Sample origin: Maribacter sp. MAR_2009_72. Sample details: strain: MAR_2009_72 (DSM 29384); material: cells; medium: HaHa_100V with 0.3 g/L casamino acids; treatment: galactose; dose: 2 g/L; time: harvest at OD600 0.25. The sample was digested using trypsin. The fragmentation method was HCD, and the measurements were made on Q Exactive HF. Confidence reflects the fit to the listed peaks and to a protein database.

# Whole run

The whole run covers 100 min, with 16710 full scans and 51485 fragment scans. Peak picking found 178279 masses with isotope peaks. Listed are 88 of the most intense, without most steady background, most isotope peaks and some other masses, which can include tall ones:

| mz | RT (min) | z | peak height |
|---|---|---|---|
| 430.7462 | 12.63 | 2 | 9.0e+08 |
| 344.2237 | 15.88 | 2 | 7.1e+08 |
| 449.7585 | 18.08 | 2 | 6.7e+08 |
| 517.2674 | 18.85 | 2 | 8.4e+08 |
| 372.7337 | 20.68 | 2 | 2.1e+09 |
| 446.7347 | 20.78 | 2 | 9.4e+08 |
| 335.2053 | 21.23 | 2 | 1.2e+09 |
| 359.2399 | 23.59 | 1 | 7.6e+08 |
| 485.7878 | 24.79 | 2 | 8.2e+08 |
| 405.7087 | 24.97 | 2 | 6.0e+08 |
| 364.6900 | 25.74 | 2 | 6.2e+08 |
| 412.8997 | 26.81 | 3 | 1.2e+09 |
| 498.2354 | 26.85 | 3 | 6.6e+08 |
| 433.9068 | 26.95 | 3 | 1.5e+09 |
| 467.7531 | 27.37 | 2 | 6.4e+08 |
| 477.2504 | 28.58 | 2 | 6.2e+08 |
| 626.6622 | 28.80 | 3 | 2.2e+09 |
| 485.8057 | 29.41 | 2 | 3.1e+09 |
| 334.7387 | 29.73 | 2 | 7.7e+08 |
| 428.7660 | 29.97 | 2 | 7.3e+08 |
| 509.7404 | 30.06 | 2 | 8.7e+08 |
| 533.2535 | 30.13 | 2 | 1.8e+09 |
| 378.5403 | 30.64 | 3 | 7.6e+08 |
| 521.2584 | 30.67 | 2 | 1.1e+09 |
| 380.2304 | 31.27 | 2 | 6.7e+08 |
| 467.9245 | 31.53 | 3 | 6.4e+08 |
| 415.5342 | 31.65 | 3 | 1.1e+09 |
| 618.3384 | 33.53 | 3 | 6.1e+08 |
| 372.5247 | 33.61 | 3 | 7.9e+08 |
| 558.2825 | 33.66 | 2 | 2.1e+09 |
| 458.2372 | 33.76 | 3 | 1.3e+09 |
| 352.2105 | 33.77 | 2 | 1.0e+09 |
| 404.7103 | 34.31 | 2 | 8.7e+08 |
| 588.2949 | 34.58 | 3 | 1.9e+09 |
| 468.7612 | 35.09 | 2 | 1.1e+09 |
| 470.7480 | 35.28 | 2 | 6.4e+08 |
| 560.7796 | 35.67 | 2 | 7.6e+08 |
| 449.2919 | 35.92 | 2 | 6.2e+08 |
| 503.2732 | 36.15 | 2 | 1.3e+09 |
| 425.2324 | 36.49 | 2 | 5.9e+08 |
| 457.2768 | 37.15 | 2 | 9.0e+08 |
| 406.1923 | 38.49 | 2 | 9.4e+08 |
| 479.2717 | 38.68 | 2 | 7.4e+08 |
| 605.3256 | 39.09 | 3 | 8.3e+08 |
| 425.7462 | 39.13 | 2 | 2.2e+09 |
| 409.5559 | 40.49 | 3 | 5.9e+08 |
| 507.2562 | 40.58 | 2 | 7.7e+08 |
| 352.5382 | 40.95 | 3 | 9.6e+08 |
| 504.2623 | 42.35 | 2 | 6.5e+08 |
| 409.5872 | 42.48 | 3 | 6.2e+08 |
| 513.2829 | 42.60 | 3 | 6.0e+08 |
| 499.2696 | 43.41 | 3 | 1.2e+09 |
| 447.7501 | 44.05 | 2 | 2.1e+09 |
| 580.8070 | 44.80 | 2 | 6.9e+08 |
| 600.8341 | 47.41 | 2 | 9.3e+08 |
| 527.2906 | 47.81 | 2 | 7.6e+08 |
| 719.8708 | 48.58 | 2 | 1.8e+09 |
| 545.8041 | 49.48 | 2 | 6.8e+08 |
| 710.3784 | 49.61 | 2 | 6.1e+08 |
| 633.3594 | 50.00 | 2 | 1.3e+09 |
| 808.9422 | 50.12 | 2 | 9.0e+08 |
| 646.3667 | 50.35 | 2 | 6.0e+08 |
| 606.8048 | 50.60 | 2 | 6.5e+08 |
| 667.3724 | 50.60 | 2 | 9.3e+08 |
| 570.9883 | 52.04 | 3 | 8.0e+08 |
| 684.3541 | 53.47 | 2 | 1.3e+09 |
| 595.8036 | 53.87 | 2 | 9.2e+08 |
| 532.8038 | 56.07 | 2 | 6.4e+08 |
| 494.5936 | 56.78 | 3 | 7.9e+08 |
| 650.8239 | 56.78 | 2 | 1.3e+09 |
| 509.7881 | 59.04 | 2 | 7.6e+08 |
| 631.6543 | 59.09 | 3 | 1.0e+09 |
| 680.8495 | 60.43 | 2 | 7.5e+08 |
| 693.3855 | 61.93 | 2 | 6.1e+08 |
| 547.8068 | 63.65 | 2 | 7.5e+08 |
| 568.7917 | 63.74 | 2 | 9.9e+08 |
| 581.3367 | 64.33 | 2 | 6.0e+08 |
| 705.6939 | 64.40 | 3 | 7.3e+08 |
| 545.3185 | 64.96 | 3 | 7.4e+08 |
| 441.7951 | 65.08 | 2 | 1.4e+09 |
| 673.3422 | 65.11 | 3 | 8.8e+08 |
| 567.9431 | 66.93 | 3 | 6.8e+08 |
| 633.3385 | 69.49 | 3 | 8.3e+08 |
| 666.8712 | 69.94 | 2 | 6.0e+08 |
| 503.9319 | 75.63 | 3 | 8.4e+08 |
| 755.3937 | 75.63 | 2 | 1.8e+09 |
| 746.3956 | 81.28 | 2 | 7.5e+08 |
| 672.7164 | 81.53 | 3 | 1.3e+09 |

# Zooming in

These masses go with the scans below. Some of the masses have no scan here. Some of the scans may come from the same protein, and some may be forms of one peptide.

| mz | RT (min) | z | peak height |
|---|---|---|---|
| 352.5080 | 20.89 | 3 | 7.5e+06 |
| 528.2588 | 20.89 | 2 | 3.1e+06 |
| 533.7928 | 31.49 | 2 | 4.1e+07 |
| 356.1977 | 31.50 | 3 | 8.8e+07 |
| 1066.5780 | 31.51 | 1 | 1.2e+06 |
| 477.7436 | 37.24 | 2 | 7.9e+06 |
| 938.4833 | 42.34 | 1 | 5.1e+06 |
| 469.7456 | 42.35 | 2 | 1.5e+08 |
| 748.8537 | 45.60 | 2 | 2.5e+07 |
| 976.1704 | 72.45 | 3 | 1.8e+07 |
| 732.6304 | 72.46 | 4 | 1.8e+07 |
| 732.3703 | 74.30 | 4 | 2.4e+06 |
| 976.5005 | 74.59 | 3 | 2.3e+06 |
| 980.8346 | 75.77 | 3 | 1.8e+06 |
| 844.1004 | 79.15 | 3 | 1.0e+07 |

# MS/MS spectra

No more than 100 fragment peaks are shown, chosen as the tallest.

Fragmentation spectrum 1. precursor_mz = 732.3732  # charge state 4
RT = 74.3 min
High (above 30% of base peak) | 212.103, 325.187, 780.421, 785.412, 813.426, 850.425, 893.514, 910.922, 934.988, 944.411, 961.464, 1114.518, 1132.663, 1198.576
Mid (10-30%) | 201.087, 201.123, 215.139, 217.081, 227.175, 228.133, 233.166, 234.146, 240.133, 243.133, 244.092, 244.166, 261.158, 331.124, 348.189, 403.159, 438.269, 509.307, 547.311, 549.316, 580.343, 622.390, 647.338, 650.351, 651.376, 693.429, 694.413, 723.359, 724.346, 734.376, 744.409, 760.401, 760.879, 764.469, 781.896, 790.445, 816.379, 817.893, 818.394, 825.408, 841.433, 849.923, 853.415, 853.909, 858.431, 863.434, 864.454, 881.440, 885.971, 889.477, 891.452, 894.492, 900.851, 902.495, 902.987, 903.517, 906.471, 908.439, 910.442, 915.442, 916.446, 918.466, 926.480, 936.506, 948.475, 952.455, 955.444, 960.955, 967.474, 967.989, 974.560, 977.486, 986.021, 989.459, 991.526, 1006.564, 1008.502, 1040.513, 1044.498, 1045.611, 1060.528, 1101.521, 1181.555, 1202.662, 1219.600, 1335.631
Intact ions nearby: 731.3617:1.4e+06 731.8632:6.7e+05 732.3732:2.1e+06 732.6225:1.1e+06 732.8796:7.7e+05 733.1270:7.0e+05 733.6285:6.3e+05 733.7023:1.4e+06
First choice: IPNIIAAAEITNADAIHPGYGFLSENSK, probable, 90%
Fragment ions: 234.146 is y2 | 325.187 is b3 | 331.124 is int(SEN) | 348.189 is y3 | 438.269 is b4 | 509.307 is int(PNIIA) | 580.343 is int(PNIIAA) | 622.390 is b6 | 693.429 is b7 | 764.469 is b8 | 817.893 is y15(2+) | 818.394 is y15(2+) isotope | 853.415 is y16(2+) | 863.434 is y8-H2O | 881.440 is y8 | 893.514 is b9 | 910.442 is y17(2+) | 952.455 is y18-NH3(2+) | 960.955 is y18(2+) | 1008.502 is y19-H2O(2+) | 1044.498 is y9 | 1101.521 is y10 | 1181.555 is y11-NH3 | 1198.576 is y11 | 1335.631 is y12

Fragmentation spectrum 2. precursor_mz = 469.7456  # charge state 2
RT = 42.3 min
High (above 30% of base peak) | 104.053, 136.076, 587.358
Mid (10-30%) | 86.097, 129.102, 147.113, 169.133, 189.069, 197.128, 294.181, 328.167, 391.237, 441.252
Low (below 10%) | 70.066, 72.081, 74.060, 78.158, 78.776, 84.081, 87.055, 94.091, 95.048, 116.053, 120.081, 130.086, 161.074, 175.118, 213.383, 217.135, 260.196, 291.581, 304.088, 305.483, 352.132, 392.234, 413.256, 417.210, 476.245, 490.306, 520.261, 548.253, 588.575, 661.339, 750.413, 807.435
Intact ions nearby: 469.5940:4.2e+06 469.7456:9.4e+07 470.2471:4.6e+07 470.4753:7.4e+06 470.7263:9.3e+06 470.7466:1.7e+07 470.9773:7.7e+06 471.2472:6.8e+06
First choice: MGYPVMIK, confident, 99%
Fragment ions: 70.066 is Imm-P | 72.081 is Imm-V | 84.081 is Imm-K-NH3 | 86.097 is Imm-L/I | 104.053 is Imm-M | 129.102 is y1-H2O | 130.086 is y1-NH3 | 136.076 is Imm-Y | 147.113 is y1 | 161.074 is a2 | 169.133 is int(PV-CO) | 189.069 is b2 | 197.128 is int(PV) | 260.196 is y2 | 294.181 is y5(2+) | 328.167 is int(PVM) | 352.132 is b3 | 391.237 is y3 | 417.210 is int(GYPV) | 441.252 is int(PVMI) | 490.306 is y4 | 520.261 is a5 | 548.253 is b5 | 587.358 is y5 | 807.435 is y7

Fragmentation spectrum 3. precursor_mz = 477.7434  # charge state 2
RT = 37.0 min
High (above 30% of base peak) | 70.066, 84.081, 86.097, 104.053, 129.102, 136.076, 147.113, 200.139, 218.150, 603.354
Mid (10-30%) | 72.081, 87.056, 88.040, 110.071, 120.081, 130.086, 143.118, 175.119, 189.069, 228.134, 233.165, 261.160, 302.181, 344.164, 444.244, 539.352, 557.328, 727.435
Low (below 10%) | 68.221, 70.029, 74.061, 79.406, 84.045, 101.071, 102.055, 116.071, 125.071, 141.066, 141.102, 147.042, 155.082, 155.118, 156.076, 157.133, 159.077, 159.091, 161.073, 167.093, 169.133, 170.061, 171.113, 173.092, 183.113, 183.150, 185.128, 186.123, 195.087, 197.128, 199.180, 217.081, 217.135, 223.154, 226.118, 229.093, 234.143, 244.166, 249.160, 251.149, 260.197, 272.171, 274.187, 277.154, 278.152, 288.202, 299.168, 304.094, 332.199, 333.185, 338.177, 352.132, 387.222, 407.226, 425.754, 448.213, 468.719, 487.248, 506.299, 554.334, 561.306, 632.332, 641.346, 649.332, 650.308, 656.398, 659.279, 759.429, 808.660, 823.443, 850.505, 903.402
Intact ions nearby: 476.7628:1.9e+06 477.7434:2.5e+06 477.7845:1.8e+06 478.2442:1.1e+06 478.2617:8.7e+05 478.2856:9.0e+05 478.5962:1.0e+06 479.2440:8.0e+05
Against scan 2, the neutral mass is about 16.00 Da heavier. Shared peaks include that scan's b2, b3, y1 and y2. Moved by the same mass, divided by the ion's charge: that scan's y4 to 506.299, y5 to 603.354, y5(2+) to 302.181, y7 to 823.443.
First choice: MGYPVM[Oxidation]IK, confident, 99%
Fragment ions: 70.066 is Imm-P | 72.081 is Imm-V | 84.081 is Imm-K-NH3 | 86.097 is Imm-L/I | 104.053 is Imm-M | 129.102 is y1-H2O | 130.086 is y1-NH3 | 136.076 is Imm-Y | 147.113 is y1 | 161.073 is a2 | 189.069 is b2 | 260.197 is y2 | 302.181 is y5(2+) | 344.164 is int(PVM[Oxidation]) | 352.132 is b3 | 506.299 is y4 | 539.352 is y5-CH4SO | 603.354 is y5 | 823.443 is y7

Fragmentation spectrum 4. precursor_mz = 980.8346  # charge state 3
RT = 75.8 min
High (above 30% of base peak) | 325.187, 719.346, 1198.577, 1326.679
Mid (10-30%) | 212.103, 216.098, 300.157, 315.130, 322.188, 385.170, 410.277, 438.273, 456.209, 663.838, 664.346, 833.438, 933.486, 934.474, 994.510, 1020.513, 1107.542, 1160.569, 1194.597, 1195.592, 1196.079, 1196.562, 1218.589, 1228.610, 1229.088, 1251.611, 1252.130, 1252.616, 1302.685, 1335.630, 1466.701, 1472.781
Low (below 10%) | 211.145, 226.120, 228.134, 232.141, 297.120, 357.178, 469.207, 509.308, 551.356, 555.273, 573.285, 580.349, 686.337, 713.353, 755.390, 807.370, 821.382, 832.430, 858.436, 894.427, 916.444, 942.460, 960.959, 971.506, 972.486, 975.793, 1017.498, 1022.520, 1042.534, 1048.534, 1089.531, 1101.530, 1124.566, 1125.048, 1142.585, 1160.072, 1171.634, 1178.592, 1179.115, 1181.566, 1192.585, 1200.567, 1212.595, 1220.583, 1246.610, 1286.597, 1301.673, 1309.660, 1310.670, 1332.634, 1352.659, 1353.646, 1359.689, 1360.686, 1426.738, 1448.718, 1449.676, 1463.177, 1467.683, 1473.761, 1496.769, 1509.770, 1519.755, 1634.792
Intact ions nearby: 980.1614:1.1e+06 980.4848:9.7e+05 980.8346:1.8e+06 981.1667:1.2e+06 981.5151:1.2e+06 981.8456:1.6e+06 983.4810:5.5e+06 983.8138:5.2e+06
Compared with scan 1, this peptide measures about 14.02 Da heavier. Shared peaks include scan 1's b3, b4, y10, y11, y12 and y18(2+).
First choice: IPNIIAAAE[Methyl]ITNADAIHPGYGFLSENSK, probable, 85%
Fragment ions: 211.145 is b2 | 300.157 is int(DAI) | 322.188 is int(AIH) | 325.187 is b3 | 357.178 is int(AAAE[Methyl]) | 410.277 is a4 | 438.273 is b4 | 509.308 is int(PNIIA) | 551.356 is b5 | 580.349 is int(PNIIAA) | 960.959 is y18(2+) | 1017.498 is y19(2+) | 1101.530 is y10 | 1124.566 is y21(2+) | 1160.072 is y22(2+) | 1160.569 is y22(2+) isotope | 1181.566 is y11-NH3 | 1195.592 is y23(2+) | 1198.577 is y11 | 1252.130 is y24(2+) | 1335.630 is y12 | 1448.718 is y13 | 1519.755 is y14 | 1634.792 is y15

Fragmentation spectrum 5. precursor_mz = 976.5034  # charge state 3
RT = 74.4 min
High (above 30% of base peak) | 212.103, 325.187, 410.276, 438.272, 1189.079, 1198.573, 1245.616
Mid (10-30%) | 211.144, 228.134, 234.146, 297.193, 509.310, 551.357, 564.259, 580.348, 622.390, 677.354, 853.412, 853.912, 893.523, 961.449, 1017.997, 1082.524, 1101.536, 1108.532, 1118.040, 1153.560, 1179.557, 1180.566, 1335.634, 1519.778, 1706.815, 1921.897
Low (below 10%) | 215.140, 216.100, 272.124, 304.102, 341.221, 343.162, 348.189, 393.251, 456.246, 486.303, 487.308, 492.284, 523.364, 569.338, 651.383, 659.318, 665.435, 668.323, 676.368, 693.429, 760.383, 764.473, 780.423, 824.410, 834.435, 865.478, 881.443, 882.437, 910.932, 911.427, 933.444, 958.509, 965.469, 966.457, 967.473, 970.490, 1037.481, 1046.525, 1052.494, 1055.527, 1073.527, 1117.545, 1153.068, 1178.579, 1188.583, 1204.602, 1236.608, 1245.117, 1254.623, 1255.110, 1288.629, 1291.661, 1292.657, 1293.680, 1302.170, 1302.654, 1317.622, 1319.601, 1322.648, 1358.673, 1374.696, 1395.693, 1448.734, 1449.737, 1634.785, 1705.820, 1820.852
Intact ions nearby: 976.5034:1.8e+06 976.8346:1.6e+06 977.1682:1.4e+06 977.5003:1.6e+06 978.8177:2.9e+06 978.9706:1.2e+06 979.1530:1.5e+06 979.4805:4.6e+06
Against scan 1, this peptide measures about 1.02 Da heavier. Recurring here: that scan's b9, y2, y3, y8, y10, y11, y12 and y16(2+). Shifted by that mass, divided by the ion's charge: that scan's y18(2+) to 961.449.
First choice: IPNIIAAAEITN[Deamidated]ADAIHPGYGFLSENSK, probable, 95%
Fragment ions: 211.144 is b2 | 212.103 is int(PN) | 215.140 is int(IT) | 228.134 is int(NI) | 234.146 is y2 | 272.124 is int(AAE) | 297.193 is a3 | 325.187 is b3 | 341.221 is int(NII) | 343.162 is int(AAAE) | 348.189 is y3 | 410.276 is a4 | 438.272 is b4 | 509.310 is int(PNIIA) | 523.364 is a5 | 551.357 is b5 | 564.259 is y5 | 580.348 is int(PNIIAA) | 622.390 is b6 | 659.318 is y12-H2O(2+) | 665.435 is a7 | 668.323 is y12(2+) | 677.354 is y6 | 693.429 is b7 | 760.383 is y14(2+) | 764.473 is b8 | 824.410 is y7 | 853.412 is y16(2+) | 853.912 is y16(2+) isotope | 881.443 is y8 | 893.523 is b9 | 910.932 is y17(2+) | 911.427 is y17(2+) isotope | 961.449 is y18(2+) | 970.490 is p-H2O(3+) | 1017.997 is y19(2+) | 1073.527 is y20-H2O(2+) | 1082.524 is y20(2+) | 1101.536 is y10 | 1117.545 is b22-NH3(2+) | 1118.040 is y21(2+) | 1153.560 is y22(2+) | 1180.566 is y11-H2O | 1189.079 is y23(2+) | 1198.573 is y11 | 1236.608 is y24-H2O(2+) | 1245.616 is y24(2+) | 1293.680 is b13 | 1302.170 is y25(2+) | 1317.622 is y12-H2O | 1335.634 is y12 | 1448.734 is y13 | 1449.737 is y13 isotope | 1519.778 is y14 | 1634.785 is y15 | 1705.820 is y16 | 1706.815 is y16 isotope | 1820.852 is y17 | 1921.897 is y18

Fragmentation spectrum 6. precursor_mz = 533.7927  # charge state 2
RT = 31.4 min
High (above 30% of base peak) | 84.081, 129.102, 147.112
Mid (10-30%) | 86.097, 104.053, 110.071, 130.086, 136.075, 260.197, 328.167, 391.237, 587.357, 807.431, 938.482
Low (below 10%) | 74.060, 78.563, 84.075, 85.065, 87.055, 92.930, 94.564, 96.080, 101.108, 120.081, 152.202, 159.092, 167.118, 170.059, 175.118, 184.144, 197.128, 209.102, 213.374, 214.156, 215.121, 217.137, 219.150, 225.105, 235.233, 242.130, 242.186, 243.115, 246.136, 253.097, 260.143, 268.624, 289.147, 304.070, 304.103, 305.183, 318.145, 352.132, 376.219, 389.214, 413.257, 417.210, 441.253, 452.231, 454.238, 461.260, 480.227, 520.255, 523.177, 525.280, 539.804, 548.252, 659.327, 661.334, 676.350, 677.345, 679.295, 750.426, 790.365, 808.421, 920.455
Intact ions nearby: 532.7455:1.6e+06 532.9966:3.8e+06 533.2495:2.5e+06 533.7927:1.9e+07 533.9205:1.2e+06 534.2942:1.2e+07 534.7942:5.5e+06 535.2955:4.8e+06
Against scan 2, the neutral mass is about 128.09 Da heavier. The peaks in common include that scan's y1, y2, y3 and y5. Moved by the same mass: that scan's b3 to 480.227 (b4 here), b5 to 676.350 (b6 here).
First choice: KMGYPVMIK, confident, 99%
Fragment ions: 84.081 is Imm-K-NH3 | 86.097 is Imm-L/I | 101.108 is a1 | 104.053 is Imm-M | 129.102 is y1-H2O | 130.086 is y1-NH3 | 136.075 is Imm-Y | 147.112 is y1 | 197.128 is int(PV) | 242.130 is b2-H2O | 242.186 is y2-H2O | 243.115 is b2-NH3 | 260.143 is b2 | 260.197 is y2 | 289.147 is b5(2+) | 318.145 is int(GYP) | 328.167 is int(PVM) | 352.132 is int(MGY) | 391.237 is y3 | 417.210 is int(GYPV) | 441.253 is int(PVMI) | 452.231 is b8-NH3(2+) | 480.227 is b4 | 525.280 is p-NH3(2+) | 587.357 is y5 | 659.327 is b6-NH3 | 676.350 is b6 | 750.426 is y6 | 790.365 is b7-NH3 | 938.482 is y8

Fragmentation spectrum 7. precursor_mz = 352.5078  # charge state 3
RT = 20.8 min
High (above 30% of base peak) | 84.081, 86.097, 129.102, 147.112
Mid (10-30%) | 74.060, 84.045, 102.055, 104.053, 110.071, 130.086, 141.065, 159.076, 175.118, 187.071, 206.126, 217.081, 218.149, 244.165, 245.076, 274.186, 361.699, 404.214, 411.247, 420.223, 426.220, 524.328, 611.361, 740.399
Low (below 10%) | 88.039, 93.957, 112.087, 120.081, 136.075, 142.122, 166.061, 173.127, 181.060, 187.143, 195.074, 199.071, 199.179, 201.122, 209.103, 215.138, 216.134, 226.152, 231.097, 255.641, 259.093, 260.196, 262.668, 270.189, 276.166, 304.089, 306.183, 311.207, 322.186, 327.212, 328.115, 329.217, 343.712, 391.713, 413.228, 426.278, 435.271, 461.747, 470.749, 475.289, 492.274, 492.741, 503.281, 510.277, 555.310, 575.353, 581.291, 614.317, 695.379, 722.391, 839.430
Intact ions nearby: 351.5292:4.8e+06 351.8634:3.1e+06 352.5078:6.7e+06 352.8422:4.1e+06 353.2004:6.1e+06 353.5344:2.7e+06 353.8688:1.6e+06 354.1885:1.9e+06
First choice: ADEESLHVR, confident, 99%
Fragment ions: 84.045 is Imm-E-H2O | 86.097 is Imm-L/I | 88.039 is Imm-D | 102.055 is Imm-E | 110.071 is Imm-H | 112.087 is Imm-R-NH3 | 159.076 is a2 | 175.118 is y1 | 187.071 is b2 | 206.126 is y3(2+) | 262.668 is y4(2+) | 274.186 is y2 | 306.183 is y5(2+) | 361.699 is y6-H2O(2+) | 411.247 is y3 | 426.220 is y7-H2O(2+) | 492.741 is y8(2+) | 524.328 is y4 | 611.361 is y5 | 722.391 is y6-H2O | 740.399 is y6

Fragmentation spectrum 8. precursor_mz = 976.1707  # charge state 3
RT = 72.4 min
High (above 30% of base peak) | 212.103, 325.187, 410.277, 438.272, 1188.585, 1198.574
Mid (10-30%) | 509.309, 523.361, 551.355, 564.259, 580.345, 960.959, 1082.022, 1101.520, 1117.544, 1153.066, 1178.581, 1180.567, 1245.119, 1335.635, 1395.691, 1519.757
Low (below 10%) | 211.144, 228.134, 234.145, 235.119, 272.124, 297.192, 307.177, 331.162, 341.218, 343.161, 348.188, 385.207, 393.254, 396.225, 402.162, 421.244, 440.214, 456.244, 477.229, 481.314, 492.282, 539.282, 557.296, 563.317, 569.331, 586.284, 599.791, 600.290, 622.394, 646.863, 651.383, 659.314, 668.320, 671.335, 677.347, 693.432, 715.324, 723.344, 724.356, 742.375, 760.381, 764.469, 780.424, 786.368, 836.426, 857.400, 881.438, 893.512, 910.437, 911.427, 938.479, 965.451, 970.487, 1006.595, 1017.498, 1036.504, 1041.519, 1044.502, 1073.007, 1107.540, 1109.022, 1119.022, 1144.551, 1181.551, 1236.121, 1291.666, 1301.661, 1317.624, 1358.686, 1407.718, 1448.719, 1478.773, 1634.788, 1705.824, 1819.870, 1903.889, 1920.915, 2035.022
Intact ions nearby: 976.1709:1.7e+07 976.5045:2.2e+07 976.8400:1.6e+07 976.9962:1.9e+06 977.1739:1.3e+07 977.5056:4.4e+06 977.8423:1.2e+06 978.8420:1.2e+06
The same neutral mass as scan 1, in a different charge state, but 2 min earlier. The peaks in common include that scan's y3, y8, y9, y10, y11, y12, y17(2+) and y18(2+).
First choice: IPNIIAAAEITNADAIHPGYGFLSENSK, confident, 99%
Fragment ions: 211.144 is b2 | 212.103 is int(PN) | 228.134 is int(NI) | 234.145 is y2 | 235.119 is int(HP) | 272.124 is int(AAE) | 297.192 is a3 | 307.177 is b3-H2O | 325.187 is b3 | 331.162 is y3-NH3 | 341.218 is int(NII) | 343.161 is int(AAAE) | 348.188 is y3 | 385.207 is int(AAEI) | 402.162 is int(TNAD) | 410.277 is a4 | 421.244 is b4-NH3 | 438.272 is b4 | 477.229 is y4 | 509.309 is int(PNIIA) | 523.361 is a5 | 551.355 is b5 | 564.259 is y5 | 580.345 is int(PNIIAA) | 599.791 is y11(2+) | 600.290 is y11(2+) isotope | 622.394 is b6 | 659.314 is y12-H2O(2+) | 668.320 is y12(2+) | 677.347 is y6 | 693.432 is b7 | 760.381 is y14(2+) | 764.469 is b8 | 881.438 is y8 | 893.512 is b9 | 910.437 is y17(2+) | 938.479 is y27(3+) | 960.959 is y18(2+) | 970.487 is p-NH3(3+) | 1006.595 is b10 | 1017.498 is y19(2+) | 1044.502 is y9 | 1082.022 is y20(2+) | 1101.520 is y10 | 1109.022 is y21-NH3(2+) | 1117.544 is y21(2+) | 1144.551 is y22-NH3(2+) | 1153.066 is y22(2+) | 1180.567 is y11-H2O | 1181.551 is y11-NH3 | 1188.585 is y23(2+) | 1198.574 is y11 | 1236.121 is y24-H2O(2+) | 1245.119 is y24(2+) | 1301.661 is y25(2+) | 1317.624 is y12-H2O | 1335.635 is y12 | 1358.686 is y26(2+) | 1448.719 is y13 | 1519.757 is y14 | 1634.788 is y15 | 1705.824 is y16 | 1819.870 is y17 | 1903.889 is y18-NH3 | 1920.915 is y18

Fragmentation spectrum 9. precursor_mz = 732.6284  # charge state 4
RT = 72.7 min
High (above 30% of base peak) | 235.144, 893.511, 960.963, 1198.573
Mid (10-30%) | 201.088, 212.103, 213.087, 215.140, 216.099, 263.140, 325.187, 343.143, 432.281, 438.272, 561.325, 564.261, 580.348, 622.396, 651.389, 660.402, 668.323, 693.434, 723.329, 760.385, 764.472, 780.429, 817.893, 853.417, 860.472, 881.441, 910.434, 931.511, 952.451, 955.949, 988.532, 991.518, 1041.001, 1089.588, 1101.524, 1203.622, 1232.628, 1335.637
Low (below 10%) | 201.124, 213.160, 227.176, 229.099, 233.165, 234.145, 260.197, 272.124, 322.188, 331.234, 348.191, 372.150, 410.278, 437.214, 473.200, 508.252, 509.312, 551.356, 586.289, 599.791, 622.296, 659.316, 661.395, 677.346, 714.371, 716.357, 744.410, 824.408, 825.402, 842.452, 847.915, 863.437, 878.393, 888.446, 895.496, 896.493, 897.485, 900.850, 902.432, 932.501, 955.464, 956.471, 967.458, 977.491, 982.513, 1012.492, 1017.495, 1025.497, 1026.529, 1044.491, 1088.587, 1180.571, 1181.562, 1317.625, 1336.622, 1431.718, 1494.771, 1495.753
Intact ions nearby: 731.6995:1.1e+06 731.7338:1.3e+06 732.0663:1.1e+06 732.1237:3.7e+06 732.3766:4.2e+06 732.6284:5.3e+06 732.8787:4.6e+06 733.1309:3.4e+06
First choice: IPNIIAAAEITNADAIHPGYGFLSENSK picked at isotope +1, confident, 99%
Fragment ions: 201.088 is int(AE) | 201.124 is int(LS) | 212.103 is int(PN) | 215.140 is int(IT) | 216.099 is int(TN) | 227.176 is int(II) | 234.145 is y2 | 272.124 is int(AAE) | 322.188 is int(AIH) | 325.187 is b3 | 348.191 is y3 | 372.150 is int(NADA) | 410.278 is a4 | 437.214 is int(DAIH) | 438.272 is b4 | 509.312 is int(PNIIA) | 551.356 is b5 | 564.261 is y5 | 580.348 is int(PNIIAA) | 599.791 is y11(2+) | 622.396 is b6 | 659.316 is y12-H2O(2+) | 668.323 is y12(2+) | 677.346 is y6 | 693.434 is b7 | 716.357 is y13-NH3(2+) | 760.385 is y14(2+) | 764.472 is b8 | 817.893 is y15(2+) | 824.408 is y7 | 853.417 is y16(2+) | 863.437 is y8-H2O | 881.441 is y8 | 893.511 is b9 | 910.434 is y17(2+) | 952.451 is y18-NH3(2+) | 960.963 is y18(2+) | 1017.495 is y19(2+) | 1044.491 is y9 | 1101.524 is y10 | 1180.571 is y11-H2O | 1181.562 is y11-NH3 | 1198.573 is y11 | 1317.625 is y12-H2O | 1335.637 is y12 | 1431.718 is y13-NH3

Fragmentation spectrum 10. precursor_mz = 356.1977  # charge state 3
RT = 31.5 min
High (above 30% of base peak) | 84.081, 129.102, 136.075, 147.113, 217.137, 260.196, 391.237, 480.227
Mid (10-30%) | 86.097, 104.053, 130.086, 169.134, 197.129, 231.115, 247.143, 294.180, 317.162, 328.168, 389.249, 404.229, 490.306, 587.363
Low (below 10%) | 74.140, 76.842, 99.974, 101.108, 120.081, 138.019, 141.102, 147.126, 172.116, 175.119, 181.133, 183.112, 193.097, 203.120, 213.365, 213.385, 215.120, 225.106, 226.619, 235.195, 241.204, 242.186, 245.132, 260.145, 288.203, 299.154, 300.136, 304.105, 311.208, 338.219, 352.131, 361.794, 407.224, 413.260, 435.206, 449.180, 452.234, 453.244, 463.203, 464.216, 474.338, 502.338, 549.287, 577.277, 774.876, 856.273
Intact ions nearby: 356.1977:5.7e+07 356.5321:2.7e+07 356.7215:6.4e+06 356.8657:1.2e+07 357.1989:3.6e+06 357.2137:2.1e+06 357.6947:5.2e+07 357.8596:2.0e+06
The same neutral mass as scan 6, in a different charge state and at about the same time. Recurring here: scan 6's b2, b4, y1, y2, y3 and y5.
First choice: KMGYPVMIK, confident, 99%
Fragment ions: 84.081 is Imm-K-NH3 | 86.097 is Imm-L/I | 101.108 is a1 | 104.053 is Imm-M | 129.102 is y1-H2O | 130.086 is y1-NH3 | 136.075 is Imm-Y | 147.113 is y1 | 169.134 is int(PV-CO) | 197.129 is int(PV) | 203.120 is int(VM-CO) | 217.137 is int(MI-CO) | 231.115 is int(VM) | 242.186 is y2-H2O | 245.132 is int(MI) | 260.145 is b2 | 260.196 is y2 | 294.180 is y5(2+) | 299.154 is b3-H2O | 300.136 is b3-NH3 | 317.162 is b3 | 328.168 is int(PVM) | 352.131 is int(MGY) | 391.237 is y3 | 404.229 is y7(2+) | 452.234 is b8-NH3(2+) | 463.203 is b4-NH3 | 480.227 is b4 | 490.306 is y4 | 549.287 is a5 | 577.277 is b5 | 587.363 is y5

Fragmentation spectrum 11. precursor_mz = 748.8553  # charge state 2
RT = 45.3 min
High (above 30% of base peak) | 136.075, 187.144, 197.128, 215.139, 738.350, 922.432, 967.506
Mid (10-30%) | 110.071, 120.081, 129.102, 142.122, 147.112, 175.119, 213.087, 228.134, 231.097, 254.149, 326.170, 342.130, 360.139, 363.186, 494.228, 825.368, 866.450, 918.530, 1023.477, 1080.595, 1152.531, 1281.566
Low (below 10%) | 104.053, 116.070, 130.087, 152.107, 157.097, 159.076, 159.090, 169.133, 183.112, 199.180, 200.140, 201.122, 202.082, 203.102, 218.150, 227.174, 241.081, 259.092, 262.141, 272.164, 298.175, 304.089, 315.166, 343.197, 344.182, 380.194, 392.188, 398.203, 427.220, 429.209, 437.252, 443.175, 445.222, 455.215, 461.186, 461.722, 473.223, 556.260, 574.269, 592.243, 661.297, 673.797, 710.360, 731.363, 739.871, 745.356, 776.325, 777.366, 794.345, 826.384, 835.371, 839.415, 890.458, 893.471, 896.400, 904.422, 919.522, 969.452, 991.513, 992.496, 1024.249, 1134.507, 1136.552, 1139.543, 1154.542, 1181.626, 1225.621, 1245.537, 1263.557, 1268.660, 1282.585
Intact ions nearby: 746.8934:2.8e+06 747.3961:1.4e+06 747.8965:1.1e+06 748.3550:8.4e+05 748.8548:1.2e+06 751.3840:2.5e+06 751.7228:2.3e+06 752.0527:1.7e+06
First choice: LTEETPSPFMTDK picked at isotope +1, confident, 99%
Fragment ions: 104.053 is Imm-M | 120.081 is Imm-F | 129.102 is y1-H2O | 130.087 is y1-NH3 | 147.112 is y1 | 187.144 is a2 | 197.128 is b2-H2O | 203.102 is int(TE-CO) | 213.087 is int(TE-H2O) | 215.139 is b2 | 231.097 is int(TE) | 241.081 is int(EE-H2O) | 259.092 is int(EE) | 262.141 is y2 | 326.170 is b3-H2O | 342.130 is int(TEE-H2O) | 344.182 is b3 | 360.139 is int(TEE) | 363.186 is y3 | 455.215 is b4-H2O | 461.186 is int(TEET) | 461.722 is y8(2+) | 473.223 is b4 | 494.228 is y4 | 556.260 is b5-H2O | 574.269 is b5 | 592.243 is int(PFMTD) | 661.297 is int(PSPFMT) | 738.350 is y6 | 825.368 is y7 | 904.422 is y8-H2O | 922.432 is y8 | 1023.477 is y9 | 1134.507 is y10-H2O | 1152.531 is y10 | 1263.557 is y11-H2O | 1281.566 is y11

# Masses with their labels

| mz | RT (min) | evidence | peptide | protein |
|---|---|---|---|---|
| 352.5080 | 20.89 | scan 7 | ADEESLHVR | Biotin carboxylase (A0A1H4KRU4) |
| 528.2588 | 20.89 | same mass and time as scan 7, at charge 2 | ADEESLHVR | Biotin carboxylase (A0A1H4KRU4) |
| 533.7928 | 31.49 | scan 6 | KMGYPVMIK | Biotin carboxylase (A0A1H4KRU4) |
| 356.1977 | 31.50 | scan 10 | KMGYPVMIK | Biotin carboxylase (A0A1H4KRU4) |
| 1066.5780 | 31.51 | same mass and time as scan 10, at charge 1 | KMGYPVMIK | Biotin carboxylase (A0A1H4KRU4) |
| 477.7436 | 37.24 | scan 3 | MGYPVM[Oxidation]IK | Biotin carboxylase (A0A1H4KRU4) |
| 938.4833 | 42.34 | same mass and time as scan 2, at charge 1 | MGYPVMIK | Biotin carboxylase (A0A1H4KRU4) |
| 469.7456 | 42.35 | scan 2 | MGYPVMIK | Biotin carboxylase (A0A1H4KRU4) |
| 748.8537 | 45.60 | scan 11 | LTEETPSPFMTDK picked at isotope +1 | Biotin carboxylase (A0A1H4KRU4) |
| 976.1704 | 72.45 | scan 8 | IPNIIAAAEITNADAIHPGYGFLSENSK | Biotin carboxylase (A0A1H4KRU4) |
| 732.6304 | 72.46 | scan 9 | IPNIIAAAEITNADAIHPGYGFLSENSK picked at isotope +1 | Biotin carboxylase (A0A1H4KRU4) |
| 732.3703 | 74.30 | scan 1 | IPNIIAAAEITNADAIHPGYGFLSENSK | Biotin carboxylase (A0A1H4KRU4) |
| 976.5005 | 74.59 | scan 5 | IPNIIAAAEITN[Deamidated]ADAIHPGYGFLSENSK | Biotin carboxylase (A0A1H4KRU4) |
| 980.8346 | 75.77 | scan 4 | IPNIIAAAE[Methyl]ITNADAIHPGYGFLSENSK | Biotin carboxylase (A0A1H4KRU4) |
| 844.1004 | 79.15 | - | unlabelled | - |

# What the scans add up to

- Scans 1, 2, 3, 4, 5, 6, 7, 8, 9, 10 and 11: 5 peptides of Biotin carboxylase (SAMN05192540_1047, A0A1H4KRU4, Maribacter dokdonensis). These scans cover residues 35-43, 63-90, 150-158 and 238-250 of its 450 residues.